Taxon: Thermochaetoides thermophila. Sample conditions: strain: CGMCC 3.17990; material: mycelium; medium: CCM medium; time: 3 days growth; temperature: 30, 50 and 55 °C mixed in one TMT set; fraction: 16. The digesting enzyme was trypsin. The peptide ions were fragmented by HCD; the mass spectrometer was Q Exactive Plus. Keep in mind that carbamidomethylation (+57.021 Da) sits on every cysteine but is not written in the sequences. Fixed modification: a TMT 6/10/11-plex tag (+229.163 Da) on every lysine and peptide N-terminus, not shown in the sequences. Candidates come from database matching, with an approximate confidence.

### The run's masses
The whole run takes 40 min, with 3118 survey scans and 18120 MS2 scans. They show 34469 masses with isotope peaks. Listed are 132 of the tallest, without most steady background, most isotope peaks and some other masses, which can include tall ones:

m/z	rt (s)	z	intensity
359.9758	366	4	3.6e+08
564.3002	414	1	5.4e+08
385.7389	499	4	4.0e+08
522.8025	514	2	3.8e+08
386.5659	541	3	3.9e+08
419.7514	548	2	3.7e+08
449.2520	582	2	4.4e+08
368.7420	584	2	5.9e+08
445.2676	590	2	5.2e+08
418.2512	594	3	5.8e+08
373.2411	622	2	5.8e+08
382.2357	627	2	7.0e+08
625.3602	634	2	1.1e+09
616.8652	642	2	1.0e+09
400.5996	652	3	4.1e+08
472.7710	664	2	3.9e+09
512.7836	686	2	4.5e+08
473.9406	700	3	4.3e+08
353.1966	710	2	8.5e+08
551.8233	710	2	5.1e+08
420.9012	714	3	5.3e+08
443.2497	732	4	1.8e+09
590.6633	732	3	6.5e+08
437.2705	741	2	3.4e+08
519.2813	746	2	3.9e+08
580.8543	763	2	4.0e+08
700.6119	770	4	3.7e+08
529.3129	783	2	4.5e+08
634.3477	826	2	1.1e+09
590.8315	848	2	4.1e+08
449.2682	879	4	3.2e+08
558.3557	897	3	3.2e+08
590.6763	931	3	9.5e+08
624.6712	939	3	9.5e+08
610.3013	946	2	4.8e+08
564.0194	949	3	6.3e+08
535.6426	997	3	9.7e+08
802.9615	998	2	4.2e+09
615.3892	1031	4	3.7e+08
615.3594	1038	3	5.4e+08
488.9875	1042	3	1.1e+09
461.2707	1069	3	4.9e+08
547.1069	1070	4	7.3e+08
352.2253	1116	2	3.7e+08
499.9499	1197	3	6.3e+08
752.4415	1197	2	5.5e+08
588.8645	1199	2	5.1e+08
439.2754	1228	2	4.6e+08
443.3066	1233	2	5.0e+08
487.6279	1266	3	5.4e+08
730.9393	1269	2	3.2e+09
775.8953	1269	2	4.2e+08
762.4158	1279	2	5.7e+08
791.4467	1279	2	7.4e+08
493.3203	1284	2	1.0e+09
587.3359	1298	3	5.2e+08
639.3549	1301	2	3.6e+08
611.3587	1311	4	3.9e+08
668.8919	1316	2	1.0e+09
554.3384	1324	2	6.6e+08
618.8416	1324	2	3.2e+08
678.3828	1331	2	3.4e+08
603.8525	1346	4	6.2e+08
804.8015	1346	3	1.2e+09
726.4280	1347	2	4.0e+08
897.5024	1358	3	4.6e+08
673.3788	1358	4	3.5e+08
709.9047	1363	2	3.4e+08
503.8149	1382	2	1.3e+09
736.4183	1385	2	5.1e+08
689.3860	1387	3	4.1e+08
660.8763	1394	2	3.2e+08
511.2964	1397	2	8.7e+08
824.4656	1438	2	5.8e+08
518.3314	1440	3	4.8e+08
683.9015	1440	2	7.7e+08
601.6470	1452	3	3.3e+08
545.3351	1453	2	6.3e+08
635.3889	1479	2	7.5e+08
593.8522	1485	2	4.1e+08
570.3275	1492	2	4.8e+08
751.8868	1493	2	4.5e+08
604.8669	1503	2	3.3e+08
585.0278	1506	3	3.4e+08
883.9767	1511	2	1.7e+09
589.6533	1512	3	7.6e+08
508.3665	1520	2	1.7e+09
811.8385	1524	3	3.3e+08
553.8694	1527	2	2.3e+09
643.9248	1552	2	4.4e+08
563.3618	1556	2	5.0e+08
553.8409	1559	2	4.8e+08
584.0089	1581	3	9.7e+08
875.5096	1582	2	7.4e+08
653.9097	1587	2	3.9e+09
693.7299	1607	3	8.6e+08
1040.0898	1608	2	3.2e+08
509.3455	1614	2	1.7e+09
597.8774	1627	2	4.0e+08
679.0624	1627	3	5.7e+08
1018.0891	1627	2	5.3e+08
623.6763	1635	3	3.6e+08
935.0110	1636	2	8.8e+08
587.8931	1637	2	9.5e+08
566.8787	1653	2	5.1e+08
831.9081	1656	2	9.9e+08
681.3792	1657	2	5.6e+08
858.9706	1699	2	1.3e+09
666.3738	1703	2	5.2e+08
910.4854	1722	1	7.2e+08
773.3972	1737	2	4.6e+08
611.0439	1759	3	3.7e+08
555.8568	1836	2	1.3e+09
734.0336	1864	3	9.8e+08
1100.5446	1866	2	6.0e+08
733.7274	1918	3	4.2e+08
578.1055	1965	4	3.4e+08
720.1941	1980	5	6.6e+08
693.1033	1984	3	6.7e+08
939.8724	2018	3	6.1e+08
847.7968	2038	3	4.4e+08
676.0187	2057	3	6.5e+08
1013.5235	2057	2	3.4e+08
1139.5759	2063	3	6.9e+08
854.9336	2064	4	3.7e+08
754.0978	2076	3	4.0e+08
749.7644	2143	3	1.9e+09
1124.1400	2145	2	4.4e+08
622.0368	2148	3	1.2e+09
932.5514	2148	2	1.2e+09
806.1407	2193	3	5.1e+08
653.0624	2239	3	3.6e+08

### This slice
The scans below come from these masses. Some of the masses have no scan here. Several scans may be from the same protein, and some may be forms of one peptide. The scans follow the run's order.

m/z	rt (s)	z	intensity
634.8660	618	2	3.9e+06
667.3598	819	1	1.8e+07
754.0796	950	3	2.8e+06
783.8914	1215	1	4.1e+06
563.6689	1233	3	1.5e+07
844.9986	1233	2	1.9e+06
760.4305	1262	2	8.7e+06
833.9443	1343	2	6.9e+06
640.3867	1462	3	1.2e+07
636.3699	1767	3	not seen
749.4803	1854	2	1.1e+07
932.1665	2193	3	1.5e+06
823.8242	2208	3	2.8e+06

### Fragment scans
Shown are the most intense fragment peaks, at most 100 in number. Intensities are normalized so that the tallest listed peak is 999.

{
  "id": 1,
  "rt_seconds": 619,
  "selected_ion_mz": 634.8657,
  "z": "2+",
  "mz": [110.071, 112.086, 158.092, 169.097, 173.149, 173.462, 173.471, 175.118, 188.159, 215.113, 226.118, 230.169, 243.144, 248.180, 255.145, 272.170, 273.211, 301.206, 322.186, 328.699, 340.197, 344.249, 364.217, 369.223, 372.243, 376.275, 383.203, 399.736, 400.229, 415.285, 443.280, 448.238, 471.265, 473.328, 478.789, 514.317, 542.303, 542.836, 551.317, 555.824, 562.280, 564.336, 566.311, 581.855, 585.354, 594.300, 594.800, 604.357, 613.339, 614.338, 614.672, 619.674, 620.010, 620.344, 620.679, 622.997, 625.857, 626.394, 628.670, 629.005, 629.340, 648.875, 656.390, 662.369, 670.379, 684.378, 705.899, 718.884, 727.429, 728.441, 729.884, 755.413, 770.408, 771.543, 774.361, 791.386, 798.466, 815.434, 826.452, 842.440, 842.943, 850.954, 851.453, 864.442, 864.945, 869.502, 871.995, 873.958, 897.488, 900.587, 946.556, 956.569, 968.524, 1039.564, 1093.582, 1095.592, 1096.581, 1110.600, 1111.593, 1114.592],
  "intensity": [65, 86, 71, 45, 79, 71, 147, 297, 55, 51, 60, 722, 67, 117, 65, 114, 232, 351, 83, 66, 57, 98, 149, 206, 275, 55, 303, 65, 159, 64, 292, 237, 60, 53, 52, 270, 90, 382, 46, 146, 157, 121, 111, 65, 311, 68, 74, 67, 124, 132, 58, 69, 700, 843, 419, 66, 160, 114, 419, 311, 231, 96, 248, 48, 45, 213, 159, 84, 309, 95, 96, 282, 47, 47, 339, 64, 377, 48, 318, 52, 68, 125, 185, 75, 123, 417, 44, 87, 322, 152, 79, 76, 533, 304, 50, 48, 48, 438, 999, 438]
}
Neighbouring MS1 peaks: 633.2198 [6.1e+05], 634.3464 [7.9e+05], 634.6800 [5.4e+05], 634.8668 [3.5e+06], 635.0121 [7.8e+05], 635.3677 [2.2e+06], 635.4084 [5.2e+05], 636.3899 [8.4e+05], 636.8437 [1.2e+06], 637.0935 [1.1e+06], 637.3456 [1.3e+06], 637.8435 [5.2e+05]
Annotation:
112.09,immonium R-NH3
158.09,y1-NH3
175.12,y1
215.11,y2-NH3
226.12,internal PAG
230.17,whole tag
273.21,a1
301.21,b1
344.25,a2
372.24,b2
383.20,y4-NH3
400.23,y4
415.29,a3
443.28,b3
471.27,y5
514.32,b4
542.30,y6
585.35,b5
613.34,y7
625.86,prec-H2O²⁺
656.39,b6
684.38,y8
727.43,b7
755.41,y9
798.47,b8
826.45,y10
869.50,b9
897.49,y11
968.52,y12
Candidate peptides:
1) AAAAAAAAAPAGR (prob. 99%)
Source protein: DASH complex subunit DUO1 (DUO1, G0SAN7, Chaetomium thermophilum)

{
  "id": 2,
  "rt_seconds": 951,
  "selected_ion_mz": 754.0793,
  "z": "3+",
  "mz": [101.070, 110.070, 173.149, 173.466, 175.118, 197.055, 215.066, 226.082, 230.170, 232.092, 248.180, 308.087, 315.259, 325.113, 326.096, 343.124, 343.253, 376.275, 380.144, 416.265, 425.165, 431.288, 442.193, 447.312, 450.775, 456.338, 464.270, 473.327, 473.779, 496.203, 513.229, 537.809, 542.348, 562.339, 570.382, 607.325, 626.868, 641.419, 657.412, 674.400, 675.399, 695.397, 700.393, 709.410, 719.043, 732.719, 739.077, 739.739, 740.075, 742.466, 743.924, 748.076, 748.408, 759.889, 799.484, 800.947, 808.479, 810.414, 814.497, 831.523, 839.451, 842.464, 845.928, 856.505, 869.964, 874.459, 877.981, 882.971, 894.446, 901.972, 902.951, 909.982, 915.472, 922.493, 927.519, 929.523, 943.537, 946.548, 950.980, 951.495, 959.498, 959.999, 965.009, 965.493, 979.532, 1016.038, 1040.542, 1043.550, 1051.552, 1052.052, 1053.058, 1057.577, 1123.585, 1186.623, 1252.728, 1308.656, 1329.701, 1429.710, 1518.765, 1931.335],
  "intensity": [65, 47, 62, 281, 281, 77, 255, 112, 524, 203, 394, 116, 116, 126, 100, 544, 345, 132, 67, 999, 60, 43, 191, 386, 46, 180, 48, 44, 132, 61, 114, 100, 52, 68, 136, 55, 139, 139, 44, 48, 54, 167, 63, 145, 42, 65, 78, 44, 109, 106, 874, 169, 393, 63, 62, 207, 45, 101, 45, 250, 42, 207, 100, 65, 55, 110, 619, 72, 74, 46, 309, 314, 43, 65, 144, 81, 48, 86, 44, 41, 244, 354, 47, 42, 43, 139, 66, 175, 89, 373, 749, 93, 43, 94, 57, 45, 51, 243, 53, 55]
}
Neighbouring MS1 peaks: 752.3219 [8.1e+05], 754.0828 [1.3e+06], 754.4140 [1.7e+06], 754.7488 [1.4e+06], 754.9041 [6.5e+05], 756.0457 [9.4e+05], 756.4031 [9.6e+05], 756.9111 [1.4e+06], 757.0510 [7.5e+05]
Annotation:
101.07,immonium Q
175.12,y1
230.17,whole tag
315.26,a1
343.25,b1
416.27,y5²⁺
456.34,b2
473.78,y6²⁺
537.81,y7²⁺
570.38,b3
641.42,b4
657.41,internal GKLE
742.47,b5
748.08,prec-H2O³⁺
748.41,prec-NH3³⁺
759.89,y12²⁺
799.48,b6
810.41,y13²⁺
814.50,y5-NH3
831.52,y5
845.93,y14²⁺
856.51,b7
894.45,y15-NH3²⁺
902.95,y15²⁺
922.49,b14²⁺
929.52,y6-NH3
943.54,b8
946.55,y6
950.98,y16-NH3²⁺
959.50,y16²⁺
960.00,y16²⁺ 13C
1040.54,b9-NH3
1043.55,b16²⁺
1057.58,b9
1186.62,b10
1429.71,b12
1518.77,y12
Candidate peptides:
1) LINATGGSNEQDGKLER (prob. 99%)
Source protein: NEDD8-activating enzyme E1 regulatory subunit (CTHT_0033830, G0S5W2, Chaetomium thermophilum)

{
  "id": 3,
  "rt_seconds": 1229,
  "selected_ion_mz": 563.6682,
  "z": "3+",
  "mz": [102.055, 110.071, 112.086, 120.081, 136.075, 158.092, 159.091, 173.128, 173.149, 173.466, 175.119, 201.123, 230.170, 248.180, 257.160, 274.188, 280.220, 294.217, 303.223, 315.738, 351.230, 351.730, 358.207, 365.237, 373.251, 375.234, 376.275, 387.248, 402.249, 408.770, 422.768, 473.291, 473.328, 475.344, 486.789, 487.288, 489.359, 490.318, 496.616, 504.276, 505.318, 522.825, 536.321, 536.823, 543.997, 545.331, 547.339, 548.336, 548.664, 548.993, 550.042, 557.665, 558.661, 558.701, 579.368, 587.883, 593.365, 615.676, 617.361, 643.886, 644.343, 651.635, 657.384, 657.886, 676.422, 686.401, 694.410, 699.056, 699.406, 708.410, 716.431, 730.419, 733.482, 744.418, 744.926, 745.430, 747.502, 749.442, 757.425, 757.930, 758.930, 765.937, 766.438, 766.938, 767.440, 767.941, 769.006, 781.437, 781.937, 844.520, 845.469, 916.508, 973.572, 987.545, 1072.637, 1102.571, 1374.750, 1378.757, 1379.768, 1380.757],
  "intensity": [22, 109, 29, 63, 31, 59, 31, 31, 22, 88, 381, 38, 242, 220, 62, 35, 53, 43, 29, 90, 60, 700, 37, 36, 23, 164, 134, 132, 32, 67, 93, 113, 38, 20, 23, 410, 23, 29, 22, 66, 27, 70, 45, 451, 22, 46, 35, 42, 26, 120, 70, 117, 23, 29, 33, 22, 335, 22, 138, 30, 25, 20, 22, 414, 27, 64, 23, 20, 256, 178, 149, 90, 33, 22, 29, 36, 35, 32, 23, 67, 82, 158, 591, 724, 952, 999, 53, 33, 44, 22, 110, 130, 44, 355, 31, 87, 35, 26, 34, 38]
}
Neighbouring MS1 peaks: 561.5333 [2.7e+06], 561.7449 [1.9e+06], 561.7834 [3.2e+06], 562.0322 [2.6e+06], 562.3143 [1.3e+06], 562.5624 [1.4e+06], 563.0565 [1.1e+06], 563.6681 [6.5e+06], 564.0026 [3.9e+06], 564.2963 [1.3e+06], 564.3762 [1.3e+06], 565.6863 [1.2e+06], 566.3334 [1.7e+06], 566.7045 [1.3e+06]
Annotation:
102.06,immonium E
112.09,immonium R-NH3
158.09,y1-NH3
173.13,internal TV-CO
175.12,y1
201.12,internal TV
230.17,whole tag
257.16,y2-NH3
274.19,y2
294.22,b1²⁺
351.73,b2²⁺
358.21,y3-NH3
375.23,y3
387.25,b3²⁺
422.77,b4²⁺
487.29,b5²⁺
504.28,y4
536.82,b6²⁺
557.67,prec-H2O³⁺
593.37,b7²⁺
617.36,y5
657.89,b8²⁺
699.41,y6-NH3
708.41,b9²⁺
716.43,y6
844.52,b4
845.47,y7
916.51,y8
973.57,b5
987.55,y9
1072.64,b6
1102.57,y10
Candidate peptides:
1) KDAAEVLETVR (prob. 99%)
Source protein: NEDD8-activating enzyme E1 regulatory subunit (CTHT_0033830, G0S5W2, Chaetomium thermophilum)

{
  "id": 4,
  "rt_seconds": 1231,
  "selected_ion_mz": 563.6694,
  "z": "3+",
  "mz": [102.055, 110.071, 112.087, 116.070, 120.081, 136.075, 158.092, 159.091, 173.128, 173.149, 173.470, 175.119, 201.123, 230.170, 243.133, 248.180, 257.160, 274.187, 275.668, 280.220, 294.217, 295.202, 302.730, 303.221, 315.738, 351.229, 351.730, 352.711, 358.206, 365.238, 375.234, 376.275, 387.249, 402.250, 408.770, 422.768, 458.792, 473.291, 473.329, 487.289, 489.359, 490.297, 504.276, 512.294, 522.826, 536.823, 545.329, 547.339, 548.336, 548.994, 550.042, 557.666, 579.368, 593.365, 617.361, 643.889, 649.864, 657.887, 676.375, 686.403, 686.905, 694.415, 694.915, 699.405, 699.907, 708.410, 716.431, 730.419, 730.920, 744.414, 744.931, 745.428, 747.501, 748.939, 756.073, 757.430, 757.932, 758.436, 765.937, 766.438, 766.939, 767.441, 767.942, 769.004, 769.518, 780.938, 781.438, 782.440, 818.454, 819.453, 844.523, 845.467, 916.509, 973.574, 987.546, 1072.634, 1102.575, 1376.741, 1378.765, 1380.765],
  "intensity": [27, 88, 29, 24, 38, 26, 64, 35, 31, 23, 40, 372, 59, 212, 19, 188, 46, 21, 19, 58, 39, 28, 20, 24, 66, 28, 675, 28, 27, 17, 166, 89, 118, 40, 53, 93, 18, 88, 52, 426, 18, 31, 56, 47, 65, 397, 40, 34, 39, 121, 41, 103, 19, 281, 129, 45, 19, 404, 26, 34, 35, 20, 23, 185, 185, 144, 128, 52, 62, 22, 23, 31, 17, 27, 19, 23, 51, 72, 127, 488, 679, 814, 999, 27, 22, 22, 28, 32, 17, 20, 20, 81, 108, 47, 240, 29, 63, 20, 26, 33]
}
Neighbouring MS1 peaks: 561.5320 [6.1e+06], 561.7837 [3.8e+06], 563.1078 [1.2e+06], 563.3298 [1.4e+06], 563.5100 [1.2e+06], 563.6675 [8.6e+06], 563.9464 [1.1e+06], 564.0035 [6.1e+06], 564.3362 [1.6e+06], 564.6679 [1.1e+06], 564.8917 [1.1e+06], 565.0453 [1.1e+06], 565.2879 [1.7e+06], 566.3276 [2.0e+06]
The same precursor as scan 3 and at about the same time. The peaks in common include that scan's y3, y4, y5, y6, y7, y8, y9 and y10.
Annotation:
102.06,immonium E
112.09,immonium R-NH3
158.09,y1-NH3
173.13,internal TV-CO
175.12,y1
201.12,internal TV
230.17,whole tag
243.13,internal LE
257.16,y2-NH3
274.19,y2
294.22,b1²⁺
351.73,b2²⁺
358.21,y3-NH3
375.23,y3
387.25,b3²⁺
422.77,b4²⁺
487.29,b5²⁺
504.28,y4
536.82,b6²⁺
557.67,prec-H2O³⁺
593.37,b7²⁺
617.36,y5
657.89,b8²⁺
699.41,y6-NH3
708.41,b9²⁺
716.43,y6
748.94,b10-H2O²⁺
844.52,b4
845.47,y7
916.51,y8
973.57,b5
987.55,y9
1072.63,b6
1102.58,y10
Candidate peptides:
1) KDAAEVLETVR (prob. 99%)
Source protein: NEDD8-activating enzyme E1 regulatory subunit (CTHT_0033830, G0S5W2, Chaetomium thermophilum)

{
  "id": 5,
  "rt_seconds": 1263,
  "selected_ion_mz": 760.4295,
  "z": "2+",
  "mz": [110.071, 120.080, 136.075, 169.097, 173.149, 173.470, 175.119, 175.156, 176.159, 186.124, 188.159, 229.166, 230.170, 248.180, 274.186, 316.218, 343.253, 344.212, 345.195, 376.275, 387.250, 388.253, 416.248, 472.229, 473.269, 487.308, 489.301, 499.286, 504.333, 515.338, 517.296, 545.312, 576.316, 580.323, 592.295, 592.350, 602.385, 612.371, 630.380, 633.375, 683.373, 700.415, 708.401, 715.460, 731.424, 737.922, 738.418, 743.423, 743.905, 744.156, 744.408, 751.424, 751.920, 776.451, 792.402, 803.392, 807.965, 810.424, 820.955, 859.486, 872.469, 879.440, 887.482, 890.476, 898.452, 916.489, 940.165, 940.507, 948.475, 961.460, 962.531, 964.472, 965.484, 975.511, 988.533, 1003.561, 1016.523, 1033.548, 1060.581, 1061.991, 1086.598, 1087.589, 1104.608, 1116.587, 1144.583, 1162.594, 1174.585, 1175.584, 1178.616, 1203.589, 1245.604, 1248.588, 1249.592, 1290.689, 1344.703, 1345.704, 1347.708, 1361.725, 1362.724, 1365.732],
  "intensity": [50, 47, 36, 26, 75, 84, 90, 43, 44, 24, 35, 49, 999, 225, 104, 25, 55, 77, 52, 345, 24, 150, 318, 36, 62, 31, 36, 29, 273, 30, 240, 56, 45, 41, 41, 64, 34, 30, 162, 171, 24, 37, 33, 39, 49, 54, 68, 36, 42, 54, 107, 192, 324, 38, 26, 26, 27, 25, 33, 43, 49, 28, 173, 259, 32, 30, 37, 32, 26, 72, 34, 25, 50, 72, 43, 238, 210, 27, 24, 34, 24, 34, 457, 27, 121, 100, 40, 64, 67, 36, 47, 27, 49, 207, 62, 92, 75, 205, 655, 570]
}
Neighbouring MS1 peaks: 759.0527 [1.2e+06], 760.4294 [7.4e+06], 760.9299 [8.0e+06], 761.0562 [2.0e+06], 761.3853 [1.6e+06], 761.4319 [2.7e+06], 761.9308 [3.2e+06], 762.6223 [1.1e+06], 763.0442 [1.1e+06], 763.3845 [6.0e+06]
Annotation:
230.17,whole tag
376.28,y1
388.25,a1
416.25,b1
487.31,y2-NH3
489.30,a2
499.29,b2-H2O
504.33,y2
517.30,b2
602.39,a3
612.37,b3-H2O
630.38,b3
633.38,y3
743.42,y4-H2O
744.41,y4-NH3
751.42,prec-H2O²⁺
751.92,prec-NH3²⁺
859.49,a5
872.47,y5-H2O
887.48,b5
890.48,y5
988.53,a6
1003.56,y6
1016.52,b6
1086.60,y7-H2O
1087.59,y7-NH3
1104.61,y7
1116.59,a7
1144.58,b7
Candidate peptides:
1) WTLEQEQK (prob. 99%)
Source protein: Sterol-4-alpha-carboxylate 3-dehydrogenase ERG26, decarboxylating (CTHT_0009530, G0S0C5, Chaetomium thermophilum)

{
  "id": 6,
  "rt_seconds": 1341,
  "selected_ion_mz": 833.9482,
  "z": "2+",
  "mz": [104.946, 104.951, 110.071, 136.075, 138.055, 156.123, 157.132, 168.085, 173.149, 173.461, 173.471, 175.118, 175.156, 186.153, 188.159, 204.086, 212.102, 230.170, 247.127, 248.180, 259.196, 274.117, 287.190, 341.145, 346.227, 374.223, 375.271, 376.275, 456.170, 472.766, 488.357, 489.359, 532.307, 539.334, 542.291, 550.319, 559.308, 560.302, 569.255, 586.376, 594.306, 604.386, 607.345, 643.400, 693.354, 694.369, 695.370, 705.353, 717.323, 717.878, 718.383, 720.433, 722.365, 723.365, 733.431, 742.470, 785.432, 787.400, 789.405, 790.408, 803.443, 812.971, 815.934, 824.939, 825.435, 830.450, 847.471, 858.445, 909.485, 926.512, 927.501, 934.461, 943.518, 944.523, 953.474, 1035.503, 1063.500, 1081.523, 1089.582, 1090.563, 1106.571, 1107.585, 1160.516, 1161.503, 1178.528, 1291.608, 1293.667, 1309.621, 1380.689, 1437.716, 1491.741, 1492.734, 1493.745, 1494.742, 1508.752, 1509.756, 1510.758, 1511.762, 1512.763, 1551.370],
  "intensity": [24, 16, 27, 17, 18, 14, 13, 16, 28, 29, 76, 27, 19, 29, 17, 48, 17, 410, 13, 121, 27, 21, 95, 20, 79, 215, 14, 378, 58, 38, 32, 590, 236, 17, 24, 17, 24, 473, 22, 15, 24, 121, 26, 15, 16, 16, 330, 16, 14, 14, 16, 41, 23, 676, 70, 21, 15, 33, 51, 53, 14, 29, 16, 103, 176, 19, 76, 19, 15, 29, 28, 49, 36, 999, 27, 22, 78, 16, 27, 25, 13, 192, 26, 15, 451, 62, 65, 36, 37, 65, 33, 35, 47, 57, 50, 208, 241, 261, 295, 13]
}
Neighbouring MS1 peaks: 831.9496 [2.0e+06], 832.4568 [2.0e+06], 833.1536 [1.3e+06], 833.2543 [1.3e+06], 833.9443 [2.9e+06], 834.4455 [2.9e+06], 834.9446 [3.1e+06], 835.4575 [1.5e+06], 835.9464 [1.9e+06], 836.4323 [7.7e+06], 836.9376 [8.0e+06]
Annotation:
136.08,immonium Y
212.10,internal PN
230.17,whole tag
259.20,a1
274.12,internal SW
287.19,b1
341.15,internal PNE
346.23,a2
374.22,b2
376.28,y1
456.17,internal PNED
472.77,y6²⁺
489.36,y2
532.31,a3
542.29,b3-H2O
560.30,b3
569.26,internal PNEDI
586.38,y3-H2O
604.39,y3
695.37,a4
705.35,b4-H2O
723.37,b4
733.43,y4
824.94,prec-H2O²⁺
825.44,prec-NH3²⁺
830.45,y5-NH3
847.47,y5
926.51,y6-H2O
927.50,y6-NH3
934.46,b6
944.52,y6
1035.50,a7
1063.50,b7
1089.58,y7-H2O
1090.56,y7-NH3
1107.59,y7
1160.52,b8-H2O
1161.50,b8-NH3
1178.53,b8
1291.61,b9
1293.67,y8
1380.69,y9
Candidate peptides:
1) GSWYPNEDIK (prob. 90%)
Source protein: NEDD8-activating enzyme E1 regulatory subunit (CTHT_0033830, G0S5W2, Chaetomium thermophilum)

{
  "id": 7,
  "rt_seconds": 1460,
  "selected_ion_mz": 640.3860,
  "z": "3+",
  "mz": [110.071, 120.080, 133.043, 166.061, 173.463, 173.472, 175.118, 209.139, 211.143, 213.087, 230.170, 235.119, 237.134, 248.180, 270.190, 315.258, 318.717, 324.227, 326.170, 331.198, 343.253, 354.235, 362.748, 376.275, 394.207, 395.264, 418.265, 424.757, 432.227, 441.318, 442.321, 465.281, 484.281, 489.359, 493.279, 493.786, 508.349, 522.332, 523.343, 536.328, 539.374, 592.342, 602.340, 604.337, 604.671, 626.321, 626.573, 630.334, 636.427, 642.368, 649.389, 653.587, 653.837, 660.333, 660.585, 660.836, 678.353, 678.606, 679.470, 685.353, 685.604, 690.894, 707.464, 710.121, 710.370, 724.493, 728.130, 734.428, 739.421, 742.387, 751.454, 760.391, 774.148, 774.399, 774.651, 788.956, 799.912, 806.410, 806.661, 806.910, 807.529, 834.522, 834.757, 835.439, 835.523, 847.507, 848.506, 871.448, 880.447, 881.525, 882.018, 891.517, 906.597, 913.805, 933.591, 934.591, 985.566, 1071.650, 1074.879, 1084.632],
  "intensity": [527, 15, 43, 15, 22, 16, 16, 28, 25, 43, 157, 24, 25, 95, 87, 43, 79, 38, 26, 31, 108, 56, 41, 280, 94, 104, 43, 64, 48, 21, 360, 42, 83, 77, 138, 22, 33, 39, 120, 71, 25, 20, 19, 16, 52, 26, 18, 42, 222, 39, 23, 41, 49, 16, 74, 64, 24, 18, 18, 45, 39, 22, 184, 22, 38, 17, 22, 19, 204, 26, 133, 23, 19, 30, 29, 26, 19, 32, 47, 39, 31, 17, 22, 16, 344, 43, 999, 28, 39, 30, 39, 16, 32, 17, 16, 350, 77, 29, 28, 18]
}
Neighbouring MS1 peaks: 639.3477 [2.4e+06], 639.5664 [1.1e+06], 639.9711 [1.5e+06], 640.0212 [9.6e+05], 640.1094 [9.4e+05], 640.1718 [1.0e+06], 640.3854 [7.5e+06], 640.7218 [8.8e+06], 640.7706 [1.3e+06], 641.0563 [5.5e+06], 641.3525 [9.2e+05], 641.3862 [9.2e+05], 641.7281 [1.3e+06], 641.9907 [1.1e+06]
Annotation:
110.07,immonium H
120.08,immonium F
209.14,internal VH-CO
213.09,internal PD
230.17,whole tag
235.12,internal HP
237.13,internal VH
315.26,a1
318.72,y3²⁺
326.17,internal PDL
343.25,b1
376.28,y1
394.21,internal PPAQ
424.76,y5²⁺
442.32,b2
484.28,y6-H2O²⁺
493.28,internal PPAQV
523.34,y2
536.33,b8²⁺
539.37,b3
630.33,internal PPAQVH
636.43,b4
642.37,b10²⁺
679.47,a5
690.89,y10²⁺
707.46,b5
734.43,y4-NH3
739.42,y11²⁺
751.45,y4
788.96,y12²⁺
807.53,a6
835.52,b6
848.51,y5
906.60,a7
934.59,b7
985.57,y6
1071.65,b8
1084.63,y7
Candidate peptides:
1) IVPPAQVHPDLFK (prob. 99%)
Source protein: Putative RNA-binding protein (CTHT_0013570, G0S1H0, Chaetomium thermophilum)

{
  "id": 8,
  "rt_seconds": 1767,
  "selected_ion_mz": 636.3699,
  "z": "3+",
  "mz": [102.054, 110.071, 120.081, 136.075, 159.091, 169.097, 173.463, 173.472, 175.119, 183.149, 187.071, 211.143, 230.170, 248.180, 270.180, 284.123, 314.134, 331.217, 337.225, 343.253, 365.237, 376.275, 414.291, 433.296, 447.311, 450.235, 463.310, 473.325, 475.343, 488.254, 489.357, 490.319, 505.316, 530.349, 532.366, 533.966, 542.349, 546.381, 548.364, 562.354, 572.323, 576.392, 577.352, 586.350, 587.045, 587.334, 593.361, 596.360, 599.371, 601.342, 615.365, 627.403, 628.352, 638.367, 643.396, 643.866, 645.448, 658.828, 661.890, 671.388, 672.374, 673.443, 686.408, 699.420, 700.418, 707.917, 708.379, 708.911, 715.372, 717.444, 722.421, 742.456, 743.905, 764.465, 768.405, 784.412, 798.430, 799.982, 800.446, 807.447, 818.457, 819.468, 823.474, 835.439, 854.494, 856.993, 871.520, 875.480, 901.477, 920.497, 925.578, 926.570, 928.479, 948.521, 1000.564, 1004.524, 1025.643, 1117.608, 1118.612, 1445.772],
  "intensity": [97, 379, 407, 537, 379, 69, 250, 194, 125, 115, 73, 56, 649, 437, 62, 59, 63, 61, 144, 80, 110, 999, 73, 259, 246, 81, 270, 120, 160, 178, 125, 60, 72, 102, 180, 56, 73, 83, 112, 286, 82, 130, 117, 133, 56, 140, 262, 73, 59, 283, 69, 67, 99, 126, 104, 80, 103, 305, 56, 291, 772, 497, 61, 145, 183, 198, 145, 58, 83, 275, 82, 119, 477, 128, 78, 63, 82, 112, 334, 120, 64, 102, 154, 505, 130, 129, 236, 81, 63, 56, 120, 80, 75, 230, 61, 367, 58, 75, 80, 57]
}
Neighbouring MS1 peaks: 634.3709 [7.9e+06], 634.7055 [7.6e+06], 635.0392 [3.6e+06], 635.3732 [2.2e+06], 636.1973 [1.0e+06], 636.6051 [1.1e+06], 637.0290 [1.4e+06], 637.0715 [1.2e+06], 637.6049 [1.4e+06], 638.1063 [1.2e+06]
Annotation: nothing assigned
Candidate peptides: unknown

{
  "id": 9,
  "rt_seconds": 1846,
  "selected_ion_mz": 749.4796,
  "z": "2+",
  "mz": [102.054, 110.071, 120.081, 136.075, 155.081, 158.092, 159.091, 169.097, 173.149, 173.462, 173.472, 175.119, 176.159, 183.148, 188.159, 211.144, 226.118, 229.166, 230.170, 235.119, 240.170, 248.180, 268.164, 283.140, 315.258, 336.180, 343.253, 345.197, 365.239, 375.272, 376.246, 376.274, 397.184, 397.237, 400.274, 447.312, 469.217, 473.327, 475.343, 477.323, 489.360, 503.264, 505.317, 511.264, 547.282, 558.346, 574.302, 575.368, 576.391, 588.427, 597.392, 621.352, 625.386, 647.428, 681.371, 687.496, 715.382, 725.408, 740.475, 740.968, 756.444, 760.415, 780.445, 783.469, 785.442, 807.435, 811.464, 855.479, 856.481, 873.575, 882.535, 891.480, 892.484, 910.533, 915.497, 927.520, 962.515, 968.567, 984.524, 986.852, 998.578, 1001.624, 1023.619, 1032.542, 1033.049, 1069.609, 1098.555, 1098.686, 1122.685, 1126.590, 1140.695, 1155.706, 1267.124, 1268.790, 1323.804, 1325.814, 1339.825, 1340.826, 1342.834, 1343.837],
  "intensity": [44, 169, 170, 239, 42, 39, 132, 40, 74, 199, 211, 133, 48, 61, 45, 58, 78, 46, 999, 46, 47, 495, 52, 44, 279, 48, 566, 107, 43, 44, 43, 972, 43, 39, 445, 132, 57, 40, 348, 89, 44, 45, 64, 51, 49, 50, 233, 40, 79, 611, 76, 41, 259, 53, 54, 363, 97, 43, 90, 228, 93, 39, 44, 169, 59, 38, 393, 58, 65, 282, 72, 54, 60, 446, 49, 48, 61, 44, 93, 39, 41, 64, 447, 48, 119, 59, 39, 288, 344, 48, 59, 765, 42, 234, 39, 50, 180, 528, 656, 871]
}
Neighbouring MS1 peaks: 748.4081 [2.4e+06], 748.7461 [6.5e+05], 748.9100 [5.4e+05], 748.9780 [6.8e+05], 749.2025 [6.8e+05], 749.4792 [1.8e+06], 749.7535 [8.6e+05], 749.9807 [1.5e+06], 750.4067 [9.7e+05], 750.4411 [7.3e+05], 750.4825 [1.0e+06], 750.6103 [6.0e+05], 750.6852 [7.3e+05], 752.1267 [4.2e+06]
Annotation:
155.08,internal GP
159.09,immonium W
226.12,internal PQ
230.17,whole tag
283.14,internal GPQ
315.26,a1
343.25,b1
376.27,y1
400.27,b2
469.22,internal GPQW
475.34,y2
511.26,internal PQWV
588.43,y3
597.39,a4
625.39,b4
687.50,y4
740.48,prec-H2O²⁺
740.97,prec-NH3²⁺
783.47,a5
811.46,b5
873.58,y5
882.54,a6
910.53,b6
1001.62,y6
1023.62,b7
1098.69,y7
1122.69,b8
1155.71,y8
Candidate peptides:
1) LGPQWVLVK (prob. 99%)
Source protein: Hmp-phosphate kinase (HMP-P kinase)-like protein (CTHT_0071360, G0SFM3, Chaetomium thermophilum)

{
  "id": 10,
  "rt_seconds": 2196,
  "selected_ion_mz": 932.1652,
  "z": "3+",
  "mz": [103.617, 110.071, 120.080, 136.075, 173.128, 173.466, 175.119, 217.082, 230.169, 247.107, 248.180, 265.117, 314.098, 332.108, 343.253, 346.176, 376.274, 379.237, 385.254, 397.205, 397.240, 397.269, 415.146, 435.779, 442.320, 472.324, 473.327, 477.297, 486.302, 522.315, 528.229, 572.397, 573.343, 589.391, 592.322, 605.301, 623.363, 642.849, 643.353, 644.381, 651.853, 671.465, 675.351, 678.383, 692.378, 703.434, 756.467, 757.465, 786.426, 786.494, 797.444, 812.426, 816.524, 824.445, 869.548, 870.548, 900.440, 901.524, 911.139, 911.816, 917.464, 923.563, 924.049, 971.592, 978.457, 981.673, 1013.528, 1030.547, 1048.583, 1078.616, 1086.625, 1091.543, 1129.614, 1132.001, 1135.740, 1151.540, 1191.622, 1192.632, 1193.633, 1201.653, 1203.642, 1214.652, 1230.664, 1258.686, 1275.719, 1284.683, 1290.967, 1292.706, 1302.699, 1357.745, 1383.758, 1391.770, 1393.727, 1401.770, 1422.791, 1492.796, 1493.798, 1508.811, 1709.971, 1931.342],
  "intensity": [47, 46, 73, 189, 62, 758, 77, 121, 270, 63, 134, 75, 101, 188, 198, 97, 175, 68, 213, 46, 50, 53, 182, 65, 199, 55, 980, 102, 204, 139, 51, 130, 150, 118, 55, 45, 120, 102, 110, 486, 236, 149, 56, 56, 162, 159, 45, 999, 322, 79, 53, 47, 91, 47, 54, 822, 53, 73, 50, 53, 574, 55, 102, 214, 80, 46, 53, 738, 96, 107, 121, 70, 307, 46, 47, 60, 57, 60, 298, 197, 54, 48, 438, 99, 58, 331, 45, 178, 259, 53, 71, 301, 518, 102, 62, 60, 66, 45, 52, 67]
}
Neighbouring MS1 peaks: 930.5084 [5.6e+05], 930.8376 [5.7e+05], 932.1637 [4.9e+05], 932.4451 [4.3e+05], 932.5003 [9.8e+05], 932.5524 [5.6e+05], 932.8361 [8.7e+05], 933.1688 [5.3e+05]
Annotation:
110.07,immonium H
136.08,immonium Y
175.12,y1
217.08,internal TD
230.17,whole tag
247.11,internal YT-H2O
265.12,internal YT
314.10,internal TDD-H2O
332.11,internal TDD
385.25,y3
522.32,y4
573.34,b3
623.36,y5
644.38,b4
757.47,b5
786.43,y6
870.55,b6
900.44,y7-NH3
917.46,y7
971.59,b7
1013.53,y8-NH3
1030.55,y8
1086.63,b8
1129.61,y9
1201.65,b9
1230.66,y10
1284.68,b10-H2O
1302.70,b10
1383.76,b11-H2O
1393.73,y11
1401.77,b11
1492.80,y12
1493.80,y12 13C
Candidate peptides:
1) TLEALLTDDTVYTVIMYTHPIR (prob. 98%)
Source protein: NEDD8-activating enzyme E1 regulatory subunit (CTHT_0033830, G0S5W2, Chaetomium thermophilum)
Probably co-isolated: IVFNLFDDVVPK [z=2] - y1 376.27, b2 442.32, y2 473.33, y3 572.40, b3 589.39, y4 671.47, b4 703.43, y5 786.49, y6 901.52, y7 1048.58, b7 1078.62, b8 1193.63, y9 1275.72, b9 1292.71, b10 1391.77

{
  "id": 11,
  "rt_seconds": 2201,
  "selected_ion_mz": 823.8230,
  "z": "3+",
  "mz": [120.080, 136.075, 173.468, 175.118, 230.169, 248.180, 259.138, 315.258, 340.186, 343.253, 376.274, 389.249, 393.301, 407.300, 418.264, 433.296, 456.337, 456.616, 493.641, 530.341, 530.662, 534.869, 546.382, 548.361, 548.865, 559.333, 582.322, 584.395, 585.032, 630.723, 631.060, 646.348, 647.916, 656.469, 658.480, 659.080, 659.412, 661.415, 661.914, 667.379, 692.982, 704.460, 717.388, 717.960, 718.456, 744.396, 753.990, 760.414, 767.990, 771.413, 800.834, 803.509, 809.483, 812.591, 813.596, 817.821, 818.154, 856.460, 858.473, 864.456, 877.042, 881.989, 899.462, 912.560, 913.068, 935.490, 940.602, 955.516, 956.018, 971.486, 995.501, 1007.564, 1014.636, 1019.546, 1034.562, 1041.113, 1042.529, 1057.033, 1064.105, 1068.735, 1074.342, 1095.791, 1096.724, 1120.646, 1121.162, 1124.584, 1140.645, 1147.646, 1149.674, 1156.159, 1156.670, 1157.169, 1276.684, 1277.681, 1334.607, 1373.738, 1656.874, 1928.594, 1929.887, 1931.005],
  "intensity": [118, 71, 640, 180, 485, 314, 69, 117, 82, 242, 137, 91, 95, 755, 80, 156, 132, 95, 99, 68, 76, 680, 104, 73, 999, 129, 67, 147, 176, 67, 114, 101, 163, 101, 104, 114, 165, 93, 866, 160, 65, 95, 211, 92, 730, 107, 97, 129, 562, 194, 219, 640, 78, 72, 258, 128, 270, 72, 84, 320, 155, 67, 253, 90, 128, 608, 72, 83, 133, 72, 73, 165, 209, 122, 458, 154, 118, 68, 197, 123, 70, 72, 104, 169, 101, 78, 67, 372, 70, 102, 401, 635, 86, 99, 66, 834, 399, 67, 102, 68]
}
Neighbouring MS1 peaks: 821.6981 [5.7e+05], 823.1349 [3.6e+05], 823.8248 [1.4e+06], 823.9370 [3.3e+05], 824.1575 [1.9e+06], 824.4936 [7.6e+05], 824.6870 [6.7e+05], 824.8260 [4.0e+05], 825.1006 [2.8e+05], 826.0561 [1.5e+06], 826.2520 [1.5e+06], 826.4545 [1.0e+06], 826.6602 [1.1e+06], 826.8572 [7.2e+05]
Annotation:
120.08,immonium F
175.12,y1
230.17,whole tag
259.14,y2-NH3
315.26,a1
340.19,internal PEL
343.25,b1
389.25,y3
407.30,b3²⁺
456.34,b2
548.87,b5²⁺
646.35,y5
661.91,b7²⁺
717.39,y6
718.46,b8²⁺
767.99,b9²⁺
771.41,y13-H2O²⁺
803.51,b10²⁺
813.60,b3
817.82,prec-H2O³⁺
818.15,prec-NH3³⁺
864.46,y7
877.04,b11²⁺
912.56,b12²⁺
913.07,b12²⁺ 13C
935.49,y8
1007.56,y15²⁺
1034.56,y9
1041.11,b14²⁺
1064.11,y16²⁺
1068.74,a5
1096.72,b5
1147.65,y10
1276.68,y11
1277.68,y11 13C
1373.74,y12
1656.87,y14
Candidate peptides:
1) LLKPWPELVAFAQELTR (prob. 99%)
Source protein: NEDD8-activating enzyme E1 regulatory subunit (CTHT_0033830, G0S5W2, Chaetomium thermophilum)

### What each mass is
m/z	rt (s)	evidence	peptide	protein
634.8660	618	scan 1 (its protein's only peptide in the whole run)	AAAAAAAAAPAGR	DUO1 (rests on one peptide)
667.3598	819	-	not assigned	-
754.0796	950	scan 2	LINATGGSNEQDGKLER	NEDD8-activating enzyme E1 regulatory subunit (G0S5W2)
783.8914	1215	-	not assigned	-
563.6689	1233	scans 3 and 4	KDAAEVLETVR	NEDD8-activating enzyme E1 regulatory subunit (G0S5W2)
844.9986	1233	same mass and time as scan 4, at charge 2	KDAAEVLETVR	NEDD8-activating enzyme E1 regulatory subunit (G0S5W2)
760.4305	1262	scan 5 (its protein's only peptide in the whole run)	WTLEQEQK	Sterol-4-alpha-carboxylate 3-dehydrogenase ERG26, decarboxylating (G0S0C5) (rests on one peptide)
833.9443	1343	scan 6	GSWYPNEDIK	NEDD8-activating enzyme E1 regulatory subunit (G0S5W2)
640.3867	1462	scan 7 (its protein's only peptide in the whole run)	IVPPAQVHPDLFK	Putative RNA-binding protein (G0S1H0) (rests on one peptide)
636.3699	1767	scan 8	not assigned	-
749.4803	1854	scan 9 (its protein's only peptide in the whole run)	LGPQWVLVK	Hmp-phosphate kinase (HMP-P kinase)-like protein (G0SFM3) (rests on one peptide)
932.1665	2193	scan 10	TLEALLTDDTVYTVIMYTHPIR	NEDD8-activating enzyme E1 regulatory subunit (G0S5W2)
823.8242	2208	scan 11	LLKPWPELVAFAQELTR	NEDD8-activating enzyme E1 regulatory subunit (G0S5W2)

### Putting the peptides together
- Scans 2, 3, 4, 6, 10 and 11: 5 peptides of NEDD8-activating enzyme E1 regulatory subunit (CTHT_0033830, G0S5W2, Chaetomium thermophilum). These scans cover residues 114-145, 200-216, 364-374 and 399-415 of its 537 residues.